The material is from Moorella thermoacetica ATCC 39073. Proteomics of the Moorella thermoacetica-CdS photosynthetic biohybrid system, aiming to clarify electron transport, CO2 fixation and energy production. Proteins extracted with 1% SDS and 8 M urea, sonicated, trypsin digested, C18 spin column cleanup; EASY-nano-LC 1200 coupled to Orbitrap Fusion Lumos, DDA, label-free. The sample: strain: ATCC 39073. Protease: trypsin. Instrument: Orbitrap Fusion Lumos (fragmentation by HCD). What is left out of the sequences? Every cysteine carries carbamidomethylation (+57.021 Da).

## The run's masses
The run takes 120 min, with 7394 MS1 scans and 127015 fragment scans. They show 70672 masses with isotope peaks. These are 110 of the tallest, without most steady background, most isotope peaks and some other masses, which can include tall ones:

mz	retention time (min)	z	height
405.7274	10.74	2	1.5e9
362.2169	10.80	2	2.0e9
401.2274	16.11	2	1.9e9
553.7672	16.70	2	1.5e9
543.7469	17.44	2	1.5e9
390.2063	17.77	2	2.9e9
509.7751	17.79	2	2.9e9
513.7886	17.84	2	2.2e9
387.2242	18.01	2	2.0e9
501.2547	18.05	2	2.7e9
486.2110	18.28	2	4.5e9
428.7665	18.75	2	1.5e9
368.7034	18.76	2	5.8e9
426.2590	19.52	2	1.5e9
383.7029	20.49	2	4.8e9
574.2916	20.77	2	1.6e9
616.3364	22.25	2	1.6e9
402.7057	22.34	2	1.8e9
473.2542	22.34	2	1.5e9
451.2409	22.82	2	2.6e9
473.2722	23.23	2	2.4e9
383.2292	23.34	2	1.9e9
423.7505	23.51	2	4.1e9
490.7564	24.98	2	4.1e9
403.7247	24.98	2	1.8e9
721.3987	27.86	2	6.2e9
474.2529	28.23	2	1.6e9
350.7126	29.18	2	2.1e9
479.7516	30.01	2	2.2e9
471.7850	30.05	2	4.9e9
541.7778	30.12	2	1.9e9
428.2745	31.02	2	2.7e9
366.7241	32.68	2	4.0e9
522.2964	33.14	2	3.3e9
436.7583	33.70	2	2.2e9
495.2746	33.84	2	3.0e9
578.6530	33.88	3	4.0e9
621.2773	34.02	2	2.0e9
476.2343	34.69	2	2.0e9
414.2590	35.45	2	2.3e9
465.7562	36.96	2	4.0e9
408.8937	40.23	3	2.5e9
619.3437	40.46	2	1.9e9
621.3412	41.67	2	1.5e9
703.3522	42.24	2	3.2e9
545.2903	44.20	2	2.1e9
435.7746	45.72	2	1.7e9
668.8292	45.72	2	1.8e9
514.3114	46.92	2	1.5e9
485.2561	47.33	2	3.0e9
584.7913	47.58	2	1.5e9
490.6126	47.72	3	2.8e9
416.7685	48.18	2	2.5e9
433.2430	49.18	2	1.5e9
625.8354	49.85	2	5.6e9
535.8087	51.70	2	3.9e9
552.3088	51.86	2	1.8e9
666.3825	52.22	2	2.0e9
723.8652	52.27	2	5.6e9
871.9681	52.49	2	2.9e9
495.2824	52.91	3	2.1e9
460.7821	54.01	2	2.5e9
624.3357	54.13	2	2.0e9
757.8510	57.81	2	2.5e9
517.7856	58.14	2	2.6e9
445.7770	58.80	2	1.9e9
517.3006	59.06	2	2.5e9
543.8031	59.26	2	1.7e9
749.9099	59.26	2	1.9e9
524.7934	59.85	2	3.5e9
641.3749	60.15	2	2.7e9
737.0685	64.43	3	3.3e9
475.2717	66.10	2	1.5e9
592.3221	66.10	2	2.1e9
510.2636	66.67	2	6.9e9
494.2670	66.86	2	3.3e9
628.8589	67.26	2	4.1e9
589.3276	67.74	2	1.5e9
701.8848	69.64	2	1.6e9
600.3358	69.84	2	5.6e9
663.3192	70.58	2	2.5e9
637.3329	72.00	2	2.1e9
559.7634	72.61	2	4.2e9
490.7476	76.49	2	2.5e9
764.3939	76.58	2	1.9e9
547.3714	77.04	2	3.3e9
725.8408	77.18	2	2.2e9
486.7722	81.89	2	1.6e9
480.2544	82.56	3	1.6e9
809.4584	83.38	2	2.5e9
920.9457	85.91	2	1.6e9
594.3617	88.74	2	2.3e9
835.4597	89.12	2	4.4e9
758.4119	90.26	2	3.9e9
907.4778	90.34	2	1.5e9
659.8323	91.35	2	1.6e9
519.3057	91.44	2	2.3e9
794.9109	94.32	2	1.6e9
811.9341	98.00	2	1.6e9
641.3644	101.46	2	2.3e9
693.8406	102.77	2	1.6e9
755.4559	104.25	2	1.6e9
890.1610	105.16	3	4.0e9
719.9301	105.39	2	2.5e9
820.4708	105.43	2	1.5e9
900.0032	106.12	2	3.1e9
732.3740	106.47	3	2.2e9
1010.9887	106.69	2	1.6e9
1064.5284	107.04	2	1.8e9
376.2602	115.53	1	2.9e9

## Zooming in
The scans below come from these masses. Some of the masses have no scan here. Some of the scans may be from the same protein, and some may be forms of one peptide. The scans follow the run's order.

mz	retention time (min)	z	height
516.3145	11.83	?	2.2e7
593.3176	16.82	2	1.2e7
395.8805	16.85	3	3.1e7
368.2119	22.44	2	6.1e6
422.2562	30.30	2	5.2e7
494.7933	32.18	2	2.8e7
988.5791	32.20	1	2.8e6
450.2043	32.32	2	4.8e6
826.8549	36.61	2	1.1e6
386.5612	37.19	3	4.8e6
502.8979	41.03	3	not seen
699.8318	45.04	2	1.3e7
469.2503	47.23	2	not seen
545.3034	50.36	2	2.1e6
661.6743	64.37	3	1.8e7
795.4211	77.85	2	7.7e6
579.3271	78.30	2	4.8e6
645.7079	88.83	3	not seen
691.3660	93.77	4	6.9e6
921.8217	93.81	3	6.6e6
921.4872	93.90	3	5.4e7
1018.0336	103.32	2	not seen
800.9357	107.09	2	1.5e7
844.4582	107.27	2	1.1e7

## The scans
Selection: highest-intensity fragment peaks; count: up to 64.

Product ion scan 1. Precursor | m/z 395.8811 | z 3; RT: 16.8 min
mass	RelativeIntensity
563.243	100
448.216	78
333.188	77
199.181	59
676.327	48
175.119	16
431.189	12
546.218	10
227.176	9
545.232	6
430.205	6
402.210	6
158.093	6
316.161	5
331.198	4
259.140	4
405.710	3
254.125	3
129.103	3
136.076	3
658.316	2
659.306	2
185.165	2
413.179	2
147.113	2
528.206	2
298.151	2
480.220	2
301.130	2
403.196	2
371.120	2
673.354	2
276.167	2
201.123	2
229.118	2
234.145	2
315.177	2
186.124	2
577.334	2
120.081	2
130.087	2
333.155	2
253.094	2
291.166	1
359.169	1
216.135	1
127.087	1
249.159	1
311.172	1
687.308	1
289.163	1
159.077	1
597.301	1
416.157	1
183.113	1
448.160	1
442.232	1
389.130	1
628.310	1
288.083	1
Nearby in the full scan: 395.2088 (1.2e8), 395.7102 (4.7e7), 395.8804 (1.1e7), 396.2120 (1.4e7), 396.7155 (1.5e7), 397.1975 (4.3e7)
Peptide: VLYHDVQPSK, 90%
Protein: D-isomer specific 2-hydroxyacid dehydrogenase, NAD-binding protein (Moth_1954, Q2RH37)
Fragment annotation:
  129.103 y1-H2O
  130.087 y1-NH3
  136.076 immonium Y
  147.113 y1
  185.165 a2
  216.135 y2-H2O
  234.145 y2
  331.198 y3
  405.710 y7++
  442.232 y4-NH3
  628.310 b5
  673.354 y6

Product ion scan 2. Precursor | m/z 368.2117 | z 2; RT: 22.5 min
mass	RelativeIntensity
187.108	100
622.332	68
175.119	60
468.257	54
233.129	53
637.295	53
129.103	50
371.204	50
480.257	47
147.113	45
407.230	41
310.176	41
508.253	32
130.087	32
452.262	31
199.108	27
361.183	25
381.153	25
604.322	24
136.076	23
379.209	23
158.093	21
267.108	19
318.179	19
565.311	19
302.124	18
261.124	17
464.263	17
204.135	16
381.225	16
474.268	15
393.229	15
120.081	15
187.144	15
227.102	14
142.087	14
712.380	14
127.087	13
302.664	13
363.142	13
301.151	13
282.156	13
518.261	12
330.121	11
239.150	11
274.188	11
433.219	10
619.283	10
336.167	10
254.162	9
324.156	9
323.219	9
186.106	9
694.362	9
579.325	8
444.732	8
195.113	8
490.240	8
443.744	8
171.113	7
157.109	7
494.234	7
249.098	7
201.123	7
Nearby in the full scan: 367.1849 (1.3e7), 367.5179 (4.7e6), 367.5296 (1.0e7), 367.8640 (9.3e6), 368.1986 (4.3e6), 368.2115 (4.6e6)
Peptide: IGTAFAR, 98%
Protein: D-isomer specific 2-hydroxyacid dehydrogenase, NAD-binding protein (Moth_1954, Q2RH37)
Fragment annotation:
  120.081 immonium F
  157.109 y1-H2O
  158.093 y1-NH3
  171.113 b2
  175.119 y1
  302.664 y6-H2O++
  393.229 y3
  464.263 y4
  565.311 y5
  604.322 y6-H2O
  622.332 y6
Likely co-fragmented peptide: EHNLMIGER (3+), giving b2 267.108, y3 361.183, b3 381.153, y4 474.268, b4 494.234

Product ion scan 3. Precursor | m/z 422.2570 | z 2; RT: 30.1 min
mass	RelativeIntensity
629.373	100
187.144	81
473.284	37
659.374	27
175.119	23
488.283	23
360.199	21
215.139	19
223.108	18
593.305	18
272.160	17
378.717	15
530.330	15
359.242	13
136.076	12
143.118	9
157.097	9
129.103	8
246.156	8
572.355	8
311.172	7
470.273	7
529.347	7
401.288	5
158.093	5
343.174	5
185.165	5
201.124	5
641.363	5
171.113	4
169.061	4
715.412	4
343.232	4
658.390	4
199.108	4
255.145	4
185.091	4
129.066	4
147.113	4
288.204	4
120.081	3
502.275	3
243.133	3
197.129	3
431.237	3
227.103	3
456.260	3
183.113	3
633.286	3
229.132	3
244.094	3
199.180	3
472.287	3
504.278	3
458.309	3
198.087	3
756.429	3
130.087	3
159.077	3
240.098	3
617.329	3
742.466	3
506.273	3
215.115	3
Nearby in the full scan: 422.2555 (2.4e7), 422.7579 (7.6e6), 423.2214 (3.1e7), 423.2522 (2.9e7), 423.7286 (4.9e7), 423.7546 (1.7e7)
Peptide: TLGVIGAGR, 99%
Protein: D-isomer specific 2-hydroxyacid dehydrogenase, NAD-binding protein (Moth_1954, Q2RH37)
Fragment annotation:
  129.066 int. GA
  129.103 int. GV-CO
  143.118 int. LG-CO
  157.097 int. GV
  158.093 y1-NH3
  171.113 int. LG
  175.119 y1
  187.144 a2
  197.129 b2-H2O
  215.115 y2-NH3
  215.139 b2
  272.160 b3
  343.174 y4-NH3
  360.199 y4
  456.260 y5-NH3
  473.284 y5
  572.355 y6
  629.373 y7
Likely co-fragmented peptide: SPEELIR (2+), giving b2 185.091, y2 288.204, y3 401.288, y4 530.330, y5 659.374, y6 756.429

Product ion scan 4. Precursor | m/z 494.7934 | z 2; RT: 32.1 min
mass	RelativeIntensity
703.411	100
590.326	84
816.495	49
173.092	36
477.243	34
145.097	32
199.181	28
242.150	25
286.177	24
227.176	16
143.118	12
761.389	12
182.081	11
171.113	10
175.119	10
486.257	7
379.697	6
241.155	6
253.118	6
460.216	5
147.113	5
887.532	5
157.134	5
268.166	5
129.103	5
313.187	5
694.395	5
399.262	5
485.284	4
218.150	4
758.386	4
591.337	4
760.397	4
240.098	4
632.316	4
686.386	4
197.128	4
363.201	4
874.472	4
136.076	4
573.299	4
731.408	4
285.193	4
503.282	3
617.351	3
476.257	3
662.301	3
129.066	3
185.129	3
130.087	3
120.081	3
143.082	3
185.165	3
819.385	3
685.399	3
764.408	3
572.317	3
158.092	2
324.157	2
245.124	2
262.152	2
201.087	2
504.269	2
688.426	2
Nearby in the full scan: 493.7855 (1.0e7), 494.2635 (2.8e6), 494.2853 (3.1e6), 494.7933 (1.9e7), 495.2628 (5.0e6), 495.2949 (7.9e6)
Peptide: TAILINTSR, 99%
Protein: D-isomer specific 2-hydroxyacid dehydrogenase, NAD-binding protein (Moth_1954, Q2RH37)
Fragment annotation:
  145.097 a2
  157.134 int. AI-CO
  158.092 y1-NH3
  173.092 b2
  175.119 y1
  185.129 int. AI
  199.181 int. IL-CO
  227.176 int. IL
  245.124 y2-NH3
  262.152 y2
  268.166 b3-H2O
  286.177 b3
  363.201 y3
  399.262 b4
  460.216 y4-NH3
  477.243 y4
  572.317 y5-H2O
  573.299 y5-NH3
  590.326 y5
  685.399 y6-H2O
  686.386 y6-NH3
  703.411 y6
  816.495 y7
  887.532 y8

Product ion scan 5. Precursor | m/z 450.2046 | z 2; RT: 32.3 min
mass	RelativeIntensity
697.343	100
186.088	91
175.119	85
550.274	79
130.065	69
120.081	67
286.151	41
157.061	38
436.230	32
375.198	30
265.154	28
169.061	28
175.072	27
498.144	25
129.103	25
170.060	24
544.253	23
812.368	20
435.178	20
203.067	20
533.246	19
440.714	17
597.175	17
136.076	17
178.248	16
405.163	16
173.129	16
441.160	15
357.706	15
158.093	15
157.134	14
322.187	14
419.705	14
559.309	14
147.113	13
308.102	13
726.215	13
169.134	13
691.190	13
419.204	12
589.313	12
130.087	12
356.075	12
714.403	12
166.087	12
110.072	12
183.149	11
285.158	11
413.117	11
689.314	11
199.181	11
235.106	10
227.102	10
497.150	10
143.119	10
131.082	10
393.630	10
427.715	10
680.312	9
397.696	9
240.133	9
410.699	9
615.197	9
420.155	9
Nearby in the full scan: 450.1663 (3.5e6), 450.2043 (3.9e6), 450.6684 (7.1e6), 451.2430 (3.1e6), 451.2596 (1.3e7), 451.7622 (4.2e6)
Peptide: SDFNNFR, 99%
Protein: NLPA lipoprotein (Moth_1973, Q2RH18)
Fragment annotation:
  120.081 immonium F
  158.093 y1-NH3
  175.072 a2
  175.119 y1
  203.067 b2
  322.187 y2
  419.204 y3-NH3
  436.230 y3
  533.246 y4-NH3
  550.274 y4
  680.312 y5-NH3
  697.343 y5
  812.368 y6

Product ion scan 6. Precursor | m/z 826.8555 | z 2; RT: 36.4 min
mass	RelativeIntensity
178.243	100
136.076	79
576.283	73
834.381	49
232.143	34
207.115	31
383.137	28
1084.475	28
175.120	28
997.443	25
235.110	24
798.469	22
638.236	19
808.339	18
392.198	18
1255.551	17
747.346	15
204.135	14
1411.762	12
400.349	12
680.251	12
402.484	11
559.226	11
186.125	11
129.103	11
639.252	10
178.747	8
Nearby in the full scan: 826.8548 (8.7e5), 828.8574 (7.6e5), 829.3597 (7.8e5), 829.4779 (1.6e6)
Peptide: AYYGNSYSGNPSGMGK, 99%
Protein: Type 4 fimbrial biogenesis protein PilX N-terminal domain-containing protein (Moth_1546, Q2RI84)
Fragment annotation:
  129.103 y1-H2O
  136.076 immonium Y
  186.125 y2-H2O
  204.135 y2
  207.115 a2
  235.110 b2
  392.198 y4
  576.283 y6
  747.346 y8
  834.381 y9
  997.443 y10
  1084.475 y11
  1255.551 y13

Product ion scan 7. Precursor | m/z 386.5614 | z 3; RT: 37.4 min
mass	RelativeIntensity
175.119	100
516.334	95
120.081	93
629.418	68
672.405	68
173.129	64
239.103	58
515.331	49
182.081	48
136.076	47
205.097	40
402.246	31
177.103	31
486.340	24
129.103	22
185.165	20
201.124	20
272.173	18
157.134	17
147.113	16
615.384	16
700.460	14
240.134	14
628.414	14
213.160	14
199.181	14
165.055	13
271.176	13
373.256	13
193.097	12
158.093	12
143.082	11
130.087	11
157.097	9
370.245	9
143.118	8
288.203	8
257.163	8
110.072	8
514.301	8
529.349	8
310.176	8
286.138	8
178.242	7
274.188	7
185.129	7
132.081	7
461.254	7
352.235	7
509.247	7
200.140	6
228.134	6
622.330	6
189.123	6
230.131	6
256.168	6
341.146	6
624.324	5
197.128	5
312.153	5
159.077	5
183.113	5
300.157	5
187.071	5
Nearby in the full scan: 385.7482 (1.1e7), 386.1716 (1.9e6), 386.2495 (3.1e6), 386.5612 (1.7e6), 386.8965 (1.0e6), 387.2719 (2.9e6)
Peptide: LSGHNILLYK, 99%
Protein: NLPA lipoprotein (Moth_1973, Q2RH18)
Fragment annotation:
  110.072 immonium H
  129.103 y1-H2O
  130.087 y1-NH3
  136.076 immonium Y
  147.113 y1
  173.129 a2
  183.113 b2-H2O
  201.124 b2
  240.134 b3-H2O
  310.176 y2
  509.247 b5
  622.330 b6

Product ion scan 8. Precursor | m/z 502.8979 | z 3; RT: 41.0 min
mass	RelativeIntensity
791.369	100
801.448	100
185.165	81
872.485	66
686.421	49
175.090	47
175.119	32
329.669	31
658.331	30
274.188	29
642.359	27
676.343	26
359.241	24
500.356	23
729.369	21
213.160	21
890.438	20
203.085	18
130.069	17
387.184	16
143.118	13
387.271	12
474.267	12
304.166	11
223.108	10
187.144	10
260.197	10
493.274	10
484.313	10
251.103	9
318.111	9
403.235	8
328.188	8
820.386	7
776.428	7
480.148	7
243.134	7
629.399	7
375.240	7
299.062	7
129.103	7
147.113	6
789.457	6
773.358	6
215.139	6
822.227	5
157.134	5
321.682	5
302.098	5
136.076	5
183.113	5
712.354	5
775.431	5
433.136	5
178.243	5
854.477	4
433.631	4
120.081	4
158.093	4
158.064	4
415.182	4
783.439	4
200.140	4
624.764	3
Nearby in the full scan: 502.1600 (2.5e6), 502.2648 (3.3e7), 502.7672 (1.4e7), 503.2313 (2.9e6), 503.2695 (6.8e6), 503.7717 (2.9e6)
Peptide: not identified
Several fragments fit a peptide of similar m/z: MADGEILVR (2+), giving y1 175.119, b2 203.085, y2 274.188, b3 318.111, y3 387.271, y4 500.356, y5 629.399, y6 686.421, y7 801.448, y8 872.485

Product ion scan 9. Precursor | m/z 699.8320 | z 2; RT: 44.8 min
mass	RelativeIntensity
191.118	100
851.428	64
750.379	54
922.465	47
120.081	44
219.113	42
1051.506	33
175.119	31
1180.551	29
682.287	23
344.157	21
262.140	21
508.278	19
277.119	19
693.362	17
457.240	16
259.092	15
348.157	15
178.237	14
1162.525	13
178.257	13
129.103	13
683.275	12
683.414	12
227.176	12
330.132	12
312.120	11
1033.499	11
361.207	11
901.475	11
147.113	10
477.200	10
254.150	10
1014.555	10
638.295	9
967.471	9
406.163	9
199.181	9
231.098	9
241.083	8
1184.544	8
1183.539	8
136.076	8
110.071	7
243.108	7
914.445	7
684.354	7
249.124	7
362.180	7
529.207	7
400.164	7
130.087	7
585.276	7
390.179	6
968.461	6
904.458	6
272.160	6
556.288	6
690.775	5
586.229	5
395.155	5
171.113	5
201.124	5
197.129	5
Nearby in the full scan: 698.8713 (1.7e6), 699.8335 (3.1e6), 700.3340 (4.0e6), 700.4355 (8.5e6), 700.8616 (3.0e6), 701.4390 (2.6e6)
Peptide: AFEEATGGQFVDK, 99%
Protein: D-isomer specific 2-hydroxyacid dehydrogenase, NAD-binding protein (Moth_1954, Q2RH37)
Fragment annotation:
  120.081 immonium F
  129.103 y1-H2O
  130.087 y1-NH3
  147.113 y1
  191.118 a2
  219.113 b2
  231.098 int. EE-CO
  241.083 int. EE-H2O
  243.108 int. GGQ
  249.124 int. FE-CO
  259.092 int. EE
  262.140 y2
  277.119 int. FE
  312.120 int. EEA-H2O
  330.132 int. EEA
  344.157 int. TGGQ
  348.157 b3
  361.207 y3
  390.179 int. GGQF
  406.163 int. FEE
  477.200 b4
  508.278 y4
  693.362 y6
  750.379 y7
  851.428 y8
  904.458 y9-H2O
  922.465 y9
  1033.499 y10-H2O
  1051.506 y10
  1180.551 y11

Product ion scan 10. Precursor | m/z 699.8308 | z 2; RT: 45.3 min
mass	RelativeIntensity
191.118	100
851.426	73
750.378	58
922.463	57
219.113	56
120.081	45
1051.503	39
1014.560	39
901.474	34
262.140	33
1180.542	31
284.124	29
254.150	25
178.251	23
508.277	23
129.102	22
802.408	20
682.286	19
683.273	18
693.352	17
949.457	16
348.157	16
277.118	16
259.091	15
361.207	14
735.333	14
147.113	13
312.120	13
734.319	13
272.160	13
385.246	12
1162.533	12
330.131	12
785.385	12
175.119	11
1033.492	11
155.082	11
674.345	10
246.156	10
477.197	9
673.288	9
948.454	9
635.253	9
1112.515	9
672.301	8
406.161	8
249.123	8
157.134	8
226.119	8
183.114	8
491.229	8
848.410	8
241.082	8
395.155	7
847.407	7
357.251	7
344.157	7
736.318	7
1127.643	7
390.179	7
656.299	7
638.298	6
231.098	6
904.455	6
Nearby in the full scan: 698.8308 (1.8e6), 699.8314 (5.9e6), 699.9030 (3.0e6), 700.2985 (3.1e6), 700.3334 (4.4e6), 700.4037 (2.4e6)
The same precursor as scan 9. Shared peaks include scan 9's y3, y4, y6, y7, y8, y9, y10 and y11.
Peptide: AFEEATGGQFVDK, 99%
Protein: D-isomer specific 2-hydroxyacid dehydrogenase, NAD-binding protein (Moth_1954, Q2RH37)
Fragment annotation:
  120.081 immonium F
  129.102 y1-H2O
  147.113 y1
  191.118 a2
  219.113 b2
  231.098 int. EE-CO
  241.082 int. EE-H2O
  249.123 int. FE-CO
  259.091 int. EE
  262.140 y2
  277.118 int. FE
  312.120 int. EEA-H2O
  330.131 int. EEA
  344.157 int. TGGQ
  348.157 b3
  361.207 y3
  390.179 int. GGQF
  406.161 int. FEE
  477.197 b4
  508.277 y4
  693.352 y6
  750.378 y7
  851.426 y8
  904.455 y9-H2O
  922.463 y9
  1033.492 y10-H2O
  1051.503 y10
  1162.533 y11-H2O
  1180.542 y11

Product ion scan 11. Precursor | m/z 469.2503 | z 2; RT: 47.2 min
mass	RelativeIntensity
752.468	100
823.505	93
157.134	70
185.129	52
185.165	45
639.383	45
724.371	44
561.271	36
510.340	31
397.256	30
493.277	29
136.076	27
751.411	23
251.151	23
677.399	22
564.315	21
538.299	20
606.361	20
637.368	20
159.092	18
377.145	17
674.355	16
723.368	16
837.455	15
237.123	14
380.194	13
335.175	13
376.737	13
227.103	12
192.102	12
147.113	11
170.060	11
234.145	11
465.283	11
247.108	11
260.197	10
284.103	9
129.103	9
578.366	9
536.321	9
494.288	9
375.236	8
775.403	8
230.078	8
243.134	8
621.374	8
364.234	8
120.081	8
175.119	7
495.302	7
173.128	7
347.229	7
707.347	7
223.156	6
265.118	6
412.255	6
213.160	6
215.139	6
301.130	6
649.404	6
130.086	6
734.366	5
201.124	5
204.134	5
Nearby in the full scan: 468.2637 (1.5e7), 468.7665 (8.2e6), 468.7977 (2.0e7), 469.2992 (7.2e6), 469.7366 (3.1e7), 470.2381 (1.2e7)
Peptide: WNVYVTR, 90%
Protein: D-isomer specific 2-hydroxyacid dehydrogenase, NAD-binding protein (Moth_1954, Q2RH37)
Fragment annotation:
  136.076 immonium Y
  159.092 immonium W
  175.119 y1
  284.103 b2-NH3
  301.130 b2
  375.236 y3
  538.299 y4
  637.368 y5
  751.411 y6
Likely co-fragmented peptide: IALELHLK (2+), giving y1 147.113, b2 185.129, y2 260.197, y3 397.256, y4 510.340, y5 639.383, b6 677.399, y6 752.468, y7 823.505

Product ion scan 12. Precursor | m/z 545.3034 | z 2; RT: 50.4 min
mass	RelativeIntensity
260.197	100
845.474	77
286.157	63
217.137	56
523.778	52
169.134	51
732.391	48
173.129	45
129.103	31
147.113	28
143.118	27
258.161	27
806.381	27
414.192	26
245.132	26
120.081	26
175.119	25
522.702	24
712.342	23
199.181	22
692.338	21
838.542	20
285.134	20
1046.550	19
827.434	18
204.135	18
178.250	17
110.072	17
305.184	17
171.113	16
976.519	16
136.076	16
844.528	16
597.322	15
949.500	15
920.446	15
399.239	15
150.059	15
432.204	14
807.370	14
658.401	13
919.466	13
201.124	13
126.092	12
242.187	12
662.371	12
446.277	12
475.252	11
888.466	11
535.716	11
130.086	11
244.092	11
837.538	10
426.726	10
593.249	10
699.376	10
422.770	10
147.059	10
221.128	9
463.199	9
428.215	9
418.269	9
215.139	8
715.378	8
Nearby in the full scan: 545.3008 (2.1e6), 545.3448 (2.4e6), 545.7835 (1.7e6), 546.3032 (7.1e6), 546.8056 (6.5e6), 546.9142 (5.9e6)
Peptide: LMLGQEITGK, 99%
Protein: D-isomer specific 2-hydroxyacid dehydrogenase, NAD-binding protein (Moth_1954, Q2RH37)
Fragment annotation:
  129.103 y1-H2O
  130.086 y1-NH3
  147.113 y1
  204.135 y2
  217.137 a2
  245.132 b2
  305.184 y3
  418.269 y4
  428.215 int. LGQE
  732.391 y7
  845.474 y8
  976.519 y9

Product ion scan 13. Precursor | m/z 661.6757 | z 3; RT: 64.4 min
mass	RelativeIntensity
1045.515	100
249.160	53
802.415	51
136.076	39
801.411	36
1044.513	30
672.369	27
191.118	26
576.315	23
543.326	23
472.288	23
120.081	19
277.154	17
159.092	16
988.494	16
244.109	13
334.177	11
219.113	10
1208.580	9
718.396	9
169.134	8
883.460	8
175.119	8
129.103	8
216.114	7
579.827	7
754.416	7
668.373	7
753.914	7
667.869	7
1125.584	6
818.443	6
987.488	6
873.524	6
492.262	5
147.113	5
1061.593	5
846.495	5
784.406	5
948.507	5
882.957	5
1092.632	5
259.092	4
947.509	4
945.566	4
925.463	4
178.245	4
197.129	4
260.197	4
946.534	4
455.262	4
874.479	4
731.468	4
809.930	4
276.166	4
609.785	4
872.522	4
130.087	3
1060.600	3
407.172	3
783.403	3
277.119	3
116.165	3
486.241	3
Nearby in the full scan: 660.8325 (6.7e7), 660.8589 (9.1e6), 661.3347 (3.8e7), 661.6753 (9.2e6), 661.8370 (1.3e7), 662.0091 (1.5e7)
Compared with scan 9, this peptide measures about 584.36 Da heavier. Shared peaks include that scan's b2 and y1. Moved by the same mass: scan 9's y2 to 846.495 (y7 here), y3 to 945.566 (y8 here), y4 to 1092.632 (y9 here).
Peptide: AFEEATGGQFVDKETLLK, 99%
Protein: D-isomer specific 2-hydroxyacid dehydrogenase, NAD-binding protein (Moth_1954, Q2RH37)
Fragment annotation:
  120.081 immonium F
  129.103 y1-H2O
  130.087 y1-NH3
  147.113 y1
  191.118 a2
  219.113 b2
  260.197 y2
  667.869 y12++
  668.373 y12++ 13C
  718.396 y13++
  731.468 y6
  753.914 y14++
  754.416 y14++ 13C
  809.930 y15-NH3++
  818.443 y15++
  846.495 y7
  882.957 y16++
  883.460 y16++ 13C
  945.566 y8
  1092.632 y9
Likely co-fragmented peptide: LYGWEEAPVTR (2+), giving y1 175.119, y2 276.166, b2 277.154, b3 334.177, y4 472.288, y5 543.326, y6 672.369, y7 801.411, y8 987.488, y9 1044.513

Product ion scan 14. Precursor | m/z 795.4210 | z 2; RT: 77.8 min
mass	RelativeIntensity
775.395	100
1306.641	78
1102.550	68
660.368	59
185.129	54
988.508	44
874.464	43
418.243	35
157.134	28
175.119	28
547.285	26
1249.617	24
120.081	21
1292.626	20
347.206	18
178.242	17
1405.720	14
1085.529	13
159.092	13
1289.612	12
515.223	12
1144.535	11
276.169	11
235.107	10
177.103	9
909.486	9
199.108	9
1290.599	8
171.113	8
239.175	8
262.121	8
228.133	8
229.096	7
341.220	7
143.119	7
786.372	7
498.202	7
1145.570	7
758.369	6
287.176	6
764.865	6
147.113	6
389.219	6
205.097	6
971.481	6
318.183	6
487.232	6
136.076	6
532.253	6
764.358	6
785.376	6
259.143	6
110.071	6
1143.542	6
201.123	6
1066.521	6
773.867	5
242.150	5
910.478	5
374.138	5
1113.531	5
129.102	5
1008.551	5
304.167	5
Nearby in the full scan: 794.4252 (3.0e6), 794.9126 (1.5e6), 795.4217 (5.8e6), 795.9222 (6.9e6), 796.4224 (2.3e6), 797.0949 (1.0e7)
Peptide: LAVGFNNVDLEAATR, 99%
Protein: D-isomer specific 2-hydroxyacid dehydrogenase, NAD-binding protein (Moth_1954, Q2RH37)
Fragment annotation:
  120.081 immonium F
  143.119 int. AV-CO
  157.134 a2
  171.113 int. AV
  175.119 y1
  177.103 int. GF-CO
  185.129 b2
  205.097 int. GF
  228.133 int. AVG
  229.096 int. NN
  259.143 y2-NH3
  262.121 int. FN
  276.169 y2
  304.167 int. VGF
  341.220 b4
  347.206 y3
  418.243 y4
  547.285 y5
  660.368 y6
  758.369 y7-NH3
  775.395 y7
  874.464 y8
  971.481 y9-NH3
  988.508 y9
  1085.529 y10-NH3
  1102.550 y10
  1249.617 y11
  1289.612 y12-NH3
  1306.641 y12
  1405.720 y13

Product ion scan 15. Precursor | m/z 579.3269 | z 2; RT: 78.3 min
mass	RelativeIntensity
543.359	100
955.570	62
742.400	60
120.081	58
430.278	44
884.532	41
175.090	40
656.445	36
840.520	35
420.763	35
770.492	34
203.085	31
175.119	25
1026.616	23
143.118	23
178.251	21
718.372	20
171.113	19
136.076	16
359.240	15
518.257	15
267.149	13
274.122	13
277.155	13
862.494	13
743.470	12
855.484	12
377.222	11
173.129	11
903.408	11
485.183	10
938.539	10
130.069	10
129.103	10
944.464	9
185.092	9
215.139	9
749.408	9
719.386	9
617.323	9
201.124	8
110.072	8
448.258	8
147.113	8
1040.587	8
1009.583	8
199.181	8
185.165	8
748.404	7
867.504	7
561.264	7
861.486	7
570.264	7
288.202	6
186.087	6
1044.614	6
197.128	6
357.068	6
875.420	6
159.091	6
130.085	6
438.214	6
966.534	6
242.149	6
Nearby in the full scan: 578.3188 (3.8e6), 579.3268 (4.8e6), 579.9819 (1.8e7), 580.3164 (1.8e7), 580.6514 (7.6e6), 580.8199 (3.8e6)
Peptide: MAANNLLAALR, 99%
Protein: D-isomer specific 2-hydroxyacid dehydrogenase, NAD-binding protein (Moth_1954, Q2RH37)
Fragment annotation:
  175.090 a2
  175.119 y1
  186.087 int. AN
  203.085 b2
  274.122 b3
  288.202 y2
  359.240 y3
  430.278 y4
  485.183 b5-NH3
  543.359 y5
  656.445 y6
  770.492 y7
  867.504 y8-NH3
  884.532 y8
  938.539 y9-NH3
  955.570 y9
  1009.583 y10-NH3
  1026.616 y10

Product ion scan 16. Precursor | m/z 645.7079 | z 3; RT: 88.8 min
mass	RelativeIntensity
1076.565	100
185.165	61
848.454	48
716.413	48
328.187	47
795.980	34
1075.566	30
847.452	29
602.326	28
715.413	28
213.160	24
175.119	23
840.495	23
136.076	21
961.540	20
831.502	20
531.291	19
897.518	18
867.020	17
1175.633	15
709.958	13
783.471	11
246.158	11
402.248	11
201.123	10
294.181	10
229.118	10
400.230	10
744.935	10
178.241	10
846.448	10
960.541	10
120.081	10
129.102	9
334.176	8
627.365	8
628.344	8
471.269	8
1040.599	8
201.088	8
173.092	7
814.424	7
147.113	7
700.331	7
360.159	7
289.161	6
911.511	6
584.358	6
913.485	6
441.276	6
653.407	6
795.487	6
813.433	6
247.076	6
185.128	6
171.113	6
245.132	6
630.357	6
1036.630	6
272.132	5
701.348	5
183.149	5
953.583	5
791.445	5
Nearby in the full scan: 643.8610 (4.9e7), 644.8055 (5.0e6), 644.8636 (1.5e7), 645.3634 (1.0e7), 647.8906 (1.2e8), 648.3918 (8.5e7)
Peptide: IGYLPITHSLPLVVADAR, 90%
Protein: NLPA lipoprotein (Moth_1973, Q2RH18)
Fragment annotation:
  136.076 immonium Y
  171.113 b2
  175.119 y1
  246.158 y2
  334.176 b3
  531.291 y5
  630.357 y6
  744.935 y14++
  840.495 y8
  911.511 y17++
  953.583 y9
  1040.599 y10

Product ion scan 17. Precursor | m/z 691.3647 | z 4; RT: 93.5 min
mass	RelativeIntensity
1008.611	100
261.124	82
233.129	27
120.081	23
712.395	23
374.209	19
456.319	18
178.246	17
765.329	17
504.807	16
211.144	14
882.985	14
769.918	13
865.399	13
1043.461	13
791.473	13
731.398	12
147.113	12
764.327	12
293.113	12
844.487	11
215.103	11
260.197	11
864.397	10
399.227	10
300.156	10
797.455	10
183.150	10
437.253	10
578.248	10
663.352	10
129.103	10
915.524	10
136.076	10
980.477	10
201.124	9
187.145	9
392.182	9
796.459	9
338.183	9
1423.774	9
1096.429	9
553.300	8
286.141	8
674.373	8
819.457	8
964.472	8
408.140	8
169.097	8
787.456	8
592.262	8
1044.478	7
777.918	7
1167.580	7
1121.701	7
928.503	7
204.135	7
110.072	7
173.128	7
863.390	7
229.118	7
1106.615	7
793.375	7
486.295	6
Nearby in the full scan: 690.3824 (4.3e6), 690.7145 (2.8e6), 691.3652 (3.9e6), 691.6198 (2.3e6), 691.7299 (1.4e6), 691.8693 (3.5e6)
Peptide: EADFVSLHVPLMPSTTHLISTPELK, 90%
Protein: D-isomer specific 2-hydroxyacid dehydrogenase, NAD-binding protein (Moth_1954, Q2RH37)
Fragment annotation:
  110.072 immonium H
  120.081 immonium F
  129.103 y1-H2O
  147.113 y1
  260.197 y2
  486.295 y4
  674.373 y6
  712.395 y13++
  777.918 y14++
  787.456 y7
  882.985 y16++
  980.477 b9-H2O
  1423.774 y13

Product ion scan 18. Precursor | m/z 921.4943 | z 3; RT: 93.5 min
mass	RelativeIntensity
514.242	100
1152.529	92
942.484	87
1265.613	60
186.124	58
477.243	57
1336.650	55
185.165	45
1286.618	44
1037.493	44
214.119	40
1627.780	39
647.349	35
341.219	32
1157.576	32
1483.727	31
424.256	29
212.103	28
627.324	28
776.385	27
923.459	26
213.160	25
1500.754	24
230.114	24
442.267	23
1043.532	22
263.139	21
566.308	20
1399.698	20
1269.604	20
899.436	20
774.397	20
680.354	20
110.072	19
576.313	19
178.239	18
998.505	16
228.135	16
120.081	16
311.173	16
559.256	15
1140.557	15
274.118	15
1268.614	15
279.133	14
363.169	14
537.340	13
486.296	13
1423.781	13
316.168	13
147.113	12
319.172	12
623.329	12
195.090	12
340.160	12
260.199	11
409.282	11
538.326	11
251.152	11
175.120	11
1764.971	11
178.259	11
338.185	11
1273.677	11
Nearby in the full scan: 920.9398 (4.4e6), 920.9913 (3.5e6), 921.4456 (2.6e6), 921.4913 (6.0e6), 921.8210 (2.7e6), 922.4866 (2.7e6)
The same neutral mass as scan 17, at another charge and at about the same time. Shared peaks include that scan's y1, y2, y4 and y13.
Peptide: EADFVSLHVPLMPSTTHLISTPELK, 90%
Protein: D-isomer specific 2-hydroxyacid dehydrogenase, NAD-binding protein (Moth_1954, Q2RH37)
Fragment annotation:
  110.072 immonium H
  120.081 immonium F
  147.113 y1
  260.199 y2
  442.267 y8-NH3++
  486.296 y4
  899.436 b8
  998.505 b9
  1423.781 y13
  1764.971 y16
Likely co-fragmented peptide: NVGSFAIDNFEAVGTSGR (2+), giving y1 175.120, b2 214.119, y5 477.243, y6 576.313, y7 647.349, y14 1483.727, y16 1627.780

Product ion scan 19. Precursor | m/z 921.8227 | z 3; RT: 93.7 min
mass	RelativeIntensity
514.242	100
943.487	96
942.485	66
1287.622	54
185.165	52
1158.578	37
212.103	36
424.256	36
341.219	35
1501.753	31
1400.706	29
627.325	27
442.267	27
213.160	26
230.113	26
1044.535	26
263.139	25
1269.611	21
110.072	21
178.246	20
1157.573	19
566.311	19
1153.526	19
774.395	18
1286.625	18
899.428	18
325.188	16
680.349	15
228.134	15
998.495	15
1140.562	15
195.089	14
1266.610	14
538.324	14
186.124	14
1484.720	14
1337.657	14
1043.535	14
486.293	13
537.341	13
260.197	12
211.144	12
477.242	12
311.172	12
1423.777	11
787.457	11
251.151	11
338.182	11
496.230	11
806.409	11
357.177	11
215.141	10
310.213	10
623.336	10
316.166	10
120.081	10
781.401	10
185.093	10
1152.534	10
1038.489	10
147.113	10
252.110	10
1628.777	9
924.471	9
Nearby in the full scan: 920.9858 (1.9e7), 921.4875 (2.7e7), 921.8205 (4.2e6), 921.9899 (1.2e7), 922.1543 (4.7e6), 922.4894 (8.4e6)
Peptide: EADFVSLHVPLMPSTTHLISTPELK picked at isotope +1, 65%
Protein: D-isomer specific 2-hydroxyacid dehydrogenase, NAD-binding protein (Moth_1954, Q2RH37), if the peptide is right
Fragment annotation:
  110.072 immonium H
  120.081 immonium F
  147.113 y1
  260.197 y2
  486.293 y4
  787.457 y7
  899.428 b8
  998.495 b9
  1423.777 y13

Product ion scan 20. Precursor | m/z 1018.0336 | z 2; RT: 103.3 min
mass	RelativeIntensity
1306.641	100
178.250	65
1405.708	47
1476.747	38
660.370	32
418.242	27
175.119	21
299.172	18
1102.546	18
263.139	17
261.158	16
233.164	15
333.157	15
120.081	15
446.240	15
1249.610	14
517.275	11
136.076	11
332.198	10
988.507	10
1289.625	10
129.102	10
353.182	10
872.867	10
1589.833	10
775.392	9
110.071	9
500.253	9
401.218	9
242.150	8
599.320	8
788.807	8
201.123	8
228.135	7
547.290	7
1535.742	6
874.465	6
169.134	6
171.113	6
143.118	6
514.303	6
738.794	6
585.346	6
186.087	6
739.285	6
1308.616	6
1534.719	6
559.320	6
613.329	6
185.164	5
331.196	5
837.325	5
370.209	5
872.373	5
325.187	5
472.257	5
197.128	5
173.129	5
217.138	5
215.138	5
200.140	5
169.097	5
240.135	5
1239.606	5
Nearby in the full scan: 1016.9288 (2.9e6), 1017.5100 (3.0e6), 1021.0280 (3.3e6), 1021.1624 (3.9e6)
Relative to scan 14, this peptide measures about 445.23 Da heavier. The peaks in common include scan 14's y6, y7, y8, y9, y10, y11, y12 and y13.
Peptide: IFANLAVGFNNVDLEAATR, 99%
Protein: D-isomer specific 2-hydroxyacid dehydrogenase, NAD-binding protein (Moth_1954, Q2RH37)
Fragment annotation:
  120.081 immonium F
  143.118 int. AV-CO
  171.113 int. AV
  175.119 y1
  186.087 int. AN
  200.140 int. NL-CO
  228.135 int. NL
  233.164 a2
  261.158 b2
  299.172 int. ANL
  332.198 b3
  333.157 int. FAN
  370.209 int. ANLA
  401.218 y4-NH3
  418.242 y4
  446.240 b4
  547.290 y5
  559.320 b5
  660.370 y6
  775.392 y7
  874.465 y8
  988.507 y9
  1102.546 y10
  1249.610 y11
  1289.625 y12-NH3
  1306.641 y12
  1405.708 y13
  1476.747 y14
  1589.833 y15

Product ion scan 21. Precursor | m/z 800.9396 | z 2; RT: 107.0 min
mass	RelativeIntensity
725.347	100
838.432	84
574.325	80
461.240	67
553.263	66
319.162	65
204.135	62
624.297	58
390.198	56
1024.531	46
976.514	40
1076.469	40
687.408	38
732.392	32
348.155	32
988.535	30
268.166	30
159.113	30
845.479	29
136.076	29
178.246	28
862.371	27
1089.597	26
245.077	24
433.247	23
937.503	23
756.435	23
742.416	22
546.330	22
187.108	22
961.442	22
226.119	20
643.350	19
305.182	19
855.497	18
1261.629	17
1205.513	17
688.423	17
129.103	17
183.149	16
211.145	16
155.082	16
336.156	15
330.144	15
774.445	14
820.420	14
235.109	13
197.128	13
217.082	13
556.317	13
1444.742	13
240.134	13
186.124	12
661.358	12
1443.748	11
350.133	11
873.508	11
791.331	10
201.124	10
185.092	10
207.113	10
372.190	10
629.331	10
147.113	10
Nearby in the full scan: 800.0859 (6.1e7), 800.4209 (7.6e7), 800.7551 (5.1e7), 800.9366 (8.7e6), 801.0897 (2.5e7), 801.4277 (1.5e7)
Peptide: GWGPLLMLGQEITGK picked at isotope +1, 90%
Protein: D-isomer specific 2-hydroxyacid dehydrogenase, NAD-binding protein (Moth_1954, Q2RH37)
Fragment annotation:
  129.103 y1-H2O
  147.113 y1
  186.124 y2-H2O
  187.108 y2-NH3
  204.135 y2
  305.182 y3
  732.392 y7
  845.479 y8
  976.514 y9
  1089.597 y10

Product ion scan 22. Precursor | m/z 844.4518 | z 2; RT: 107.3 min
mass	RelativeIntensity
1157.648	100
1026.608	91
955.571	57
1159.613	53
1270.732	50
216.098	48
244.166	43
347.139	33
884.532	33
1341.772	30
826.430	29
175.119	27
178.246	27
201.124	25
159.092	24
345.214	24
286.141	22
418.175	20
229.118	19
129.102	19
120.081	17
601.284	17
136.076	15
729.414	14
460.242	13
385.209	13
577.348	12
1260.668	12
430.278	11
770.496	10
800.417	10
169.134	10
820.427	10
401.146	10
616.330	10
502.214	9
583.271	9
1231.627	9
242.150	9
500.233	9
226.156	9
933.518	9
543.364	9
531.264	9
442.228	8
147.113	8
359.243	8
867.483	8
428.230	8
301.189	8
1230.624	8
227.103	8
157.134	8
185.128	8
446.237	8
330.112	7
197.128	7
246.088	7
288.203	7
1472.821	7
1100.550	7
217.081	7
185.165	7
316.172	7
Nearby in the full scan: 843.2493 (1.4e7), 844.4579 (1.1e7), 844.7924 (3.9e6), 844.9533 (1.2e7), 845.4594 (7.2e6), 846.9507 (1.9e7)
Against scan 15, this peptide measures about 530.25 Da heavier. The peaks in common include scan 15's y2, y3, y4, y5, y7, y8, y9 and y10.
Peptide: TNMALMAANNLLAALR, 99%
Protein: D-isomer specific 2-hydroxyacid dehydrogenase, NAD-binding protein (Moth_1954, Q2RH37)
Fragment annotation:
  157.134 int. AL-CO
  175.119 y1
  185.128 int. AL
  216.098 b2
  288.203 y2
  330.112 b3-NH3
  347.139 b3
  359.243 y3
  401.146 b4-NH3
  418.175 b4
  430.278 y4
  531.264 b5
  543.364 y5
  770.496 y7
  884.532 y8
  955.571 y9
  1026.608 y10
  1157.648 y11
  1270.732 y12
  1341.772 y13
  1472.821 y14

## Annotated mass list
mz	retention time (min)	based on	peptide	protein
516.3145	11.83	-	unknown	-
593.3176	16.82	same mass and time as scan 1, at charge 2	VLYHDVQPSK	D-isomer specific 2-hydroxyacid dehydrogenase, NAD-binding protein (Q2RH37)
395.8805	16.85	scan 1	VLYHDVQPSK	D-isomer specific 2-hydroxyacid dehydrogenase, NAD-binding protein (Q2RH37)
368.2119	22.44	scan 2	IGTAFAR	D-isomer specific 2-hydroxyacid dehydrogenase, NAD-binding protein (Q2RH37)
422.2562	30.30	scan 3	TLGVIGAGR	D-isomer specific 2-hydroxyacid dehydrogenase, NAD-binding protein (Q2RH37)
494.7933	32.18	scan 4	TAILINTSR	D-isomer specific 2-hydroxyacid dehydrogenase, NAD-binding protein (Q2RH37)
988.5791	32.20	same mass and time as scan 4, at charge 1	TAILINTSR	D-isomer specific 2-hydroxyacid dehydrogenase, NAD-binding protein (Q2RH37)
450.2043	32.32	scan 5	SDFNNFR	NLPA lipoprotein (Q2RH18)
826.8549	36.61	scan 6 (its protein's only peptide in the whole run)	AYYGNSYSGNPSGMGK	Type 4 fimbrial biogenesis protein PilX N-terminal domain-containing protein (Q2RI84) (rests on one peptide)
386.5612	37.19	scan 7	LSGHNILLYK	NLPA lipoprotein (Q2RH18)
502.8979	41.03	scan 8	unknown	-
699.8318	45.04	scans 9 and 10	AFEEATGGQFVDK	D-isomer specific 2-hydroxyacid dehydrogenase, NAD-binding protein (Q2RH37)
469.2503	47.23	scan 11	WNVYVTR	D-isomer specific 2-hydroxyacid dehydrogenase, NAD-binding protein (Q2RH37)
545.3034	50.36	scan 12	LMLGQEITGK	D-isomer specific 2-hydroxyacid dehydrogenase, NAD-binding protein (Q2RH37)
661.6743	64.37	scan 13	AFEEATGGQFVDKETLLK	D-isomer specific 2-hydroxyacid dehydrogenase, NAD-binding protein (Q2RH37)
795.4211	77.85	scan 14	LAVGFNNVDLEAATR	D-isomer specific 2-hydroxyacid dehydrogenase, NAD-binding protein (Q2RH37)
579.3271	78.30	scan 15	MAANNLLAALR	D-isomer specific 2-hydroxyacid dehydrogenase, NAD-binding protein (Q2RH37)
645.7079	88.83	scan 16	IGYLPITHSLPLVVADAR	NLPA lipoprotein (Q2RH18)
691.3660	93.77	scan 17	EADFVSLHVPLMPSTTHLISTPELK	D-isomer specific 2-hydroxyacid dehydrogenase, NAD-binding protein (Q2RH37)
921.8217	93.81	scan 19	EADFVSLHVPLMPSTTHLISTPELK picked at isotope +1 (uncertain)	D-isomer specific 2-hydroxyacid dehydrogenase, NAD-binding protein (Q2RH37), if the peptide is right
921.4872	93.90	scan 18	EADFVSLHVPLMPSTTHLISTPELK	D-isomer specific 2-hydroxyacid dehydrogenase, NAD-binding protein (Q2RH37)
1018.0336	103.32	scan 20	IFANLAVGFNNVDLEAATR	D-isomer specific 2-hydroxyacid dehydrogenase, NAD-binding protein (Q2RH37)
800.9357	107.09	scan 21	GWGPLLMLGQEITGK picked at isotope +1	D-isomer specific 2-hydroxyacid dehydrogenase, NAD-binding protein (Q2RH37)
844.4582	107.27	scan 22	TNMALMAANNLLAALR	D-isomer specific 2-hydroxyacid dehydrogenase, NAD-binding protein (Q2RH37)

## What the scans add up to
- Scans 1, 2, 3, 4, 9, 10, 11, 12, 13, 14, 15, 17, 18, 20, 21 and 22: 14 peptides of D-isomer specific 2-hydroxyacid dehydrogenase, NAD-binding protein (Moth_1954, Q2RH37). These scans cover residues 4-10, 71-89, 134-164, 173-225, 230-238 and 295-310 of its 329 residues. Scan 19 may belong here too.
- Scans 5, 7 and 16: 3 peptides of NLPA lipoprotein (Moth_1973, Q2RH18). These scans cover residues 40-57, 60-66 and 143-152 of its 335 residues.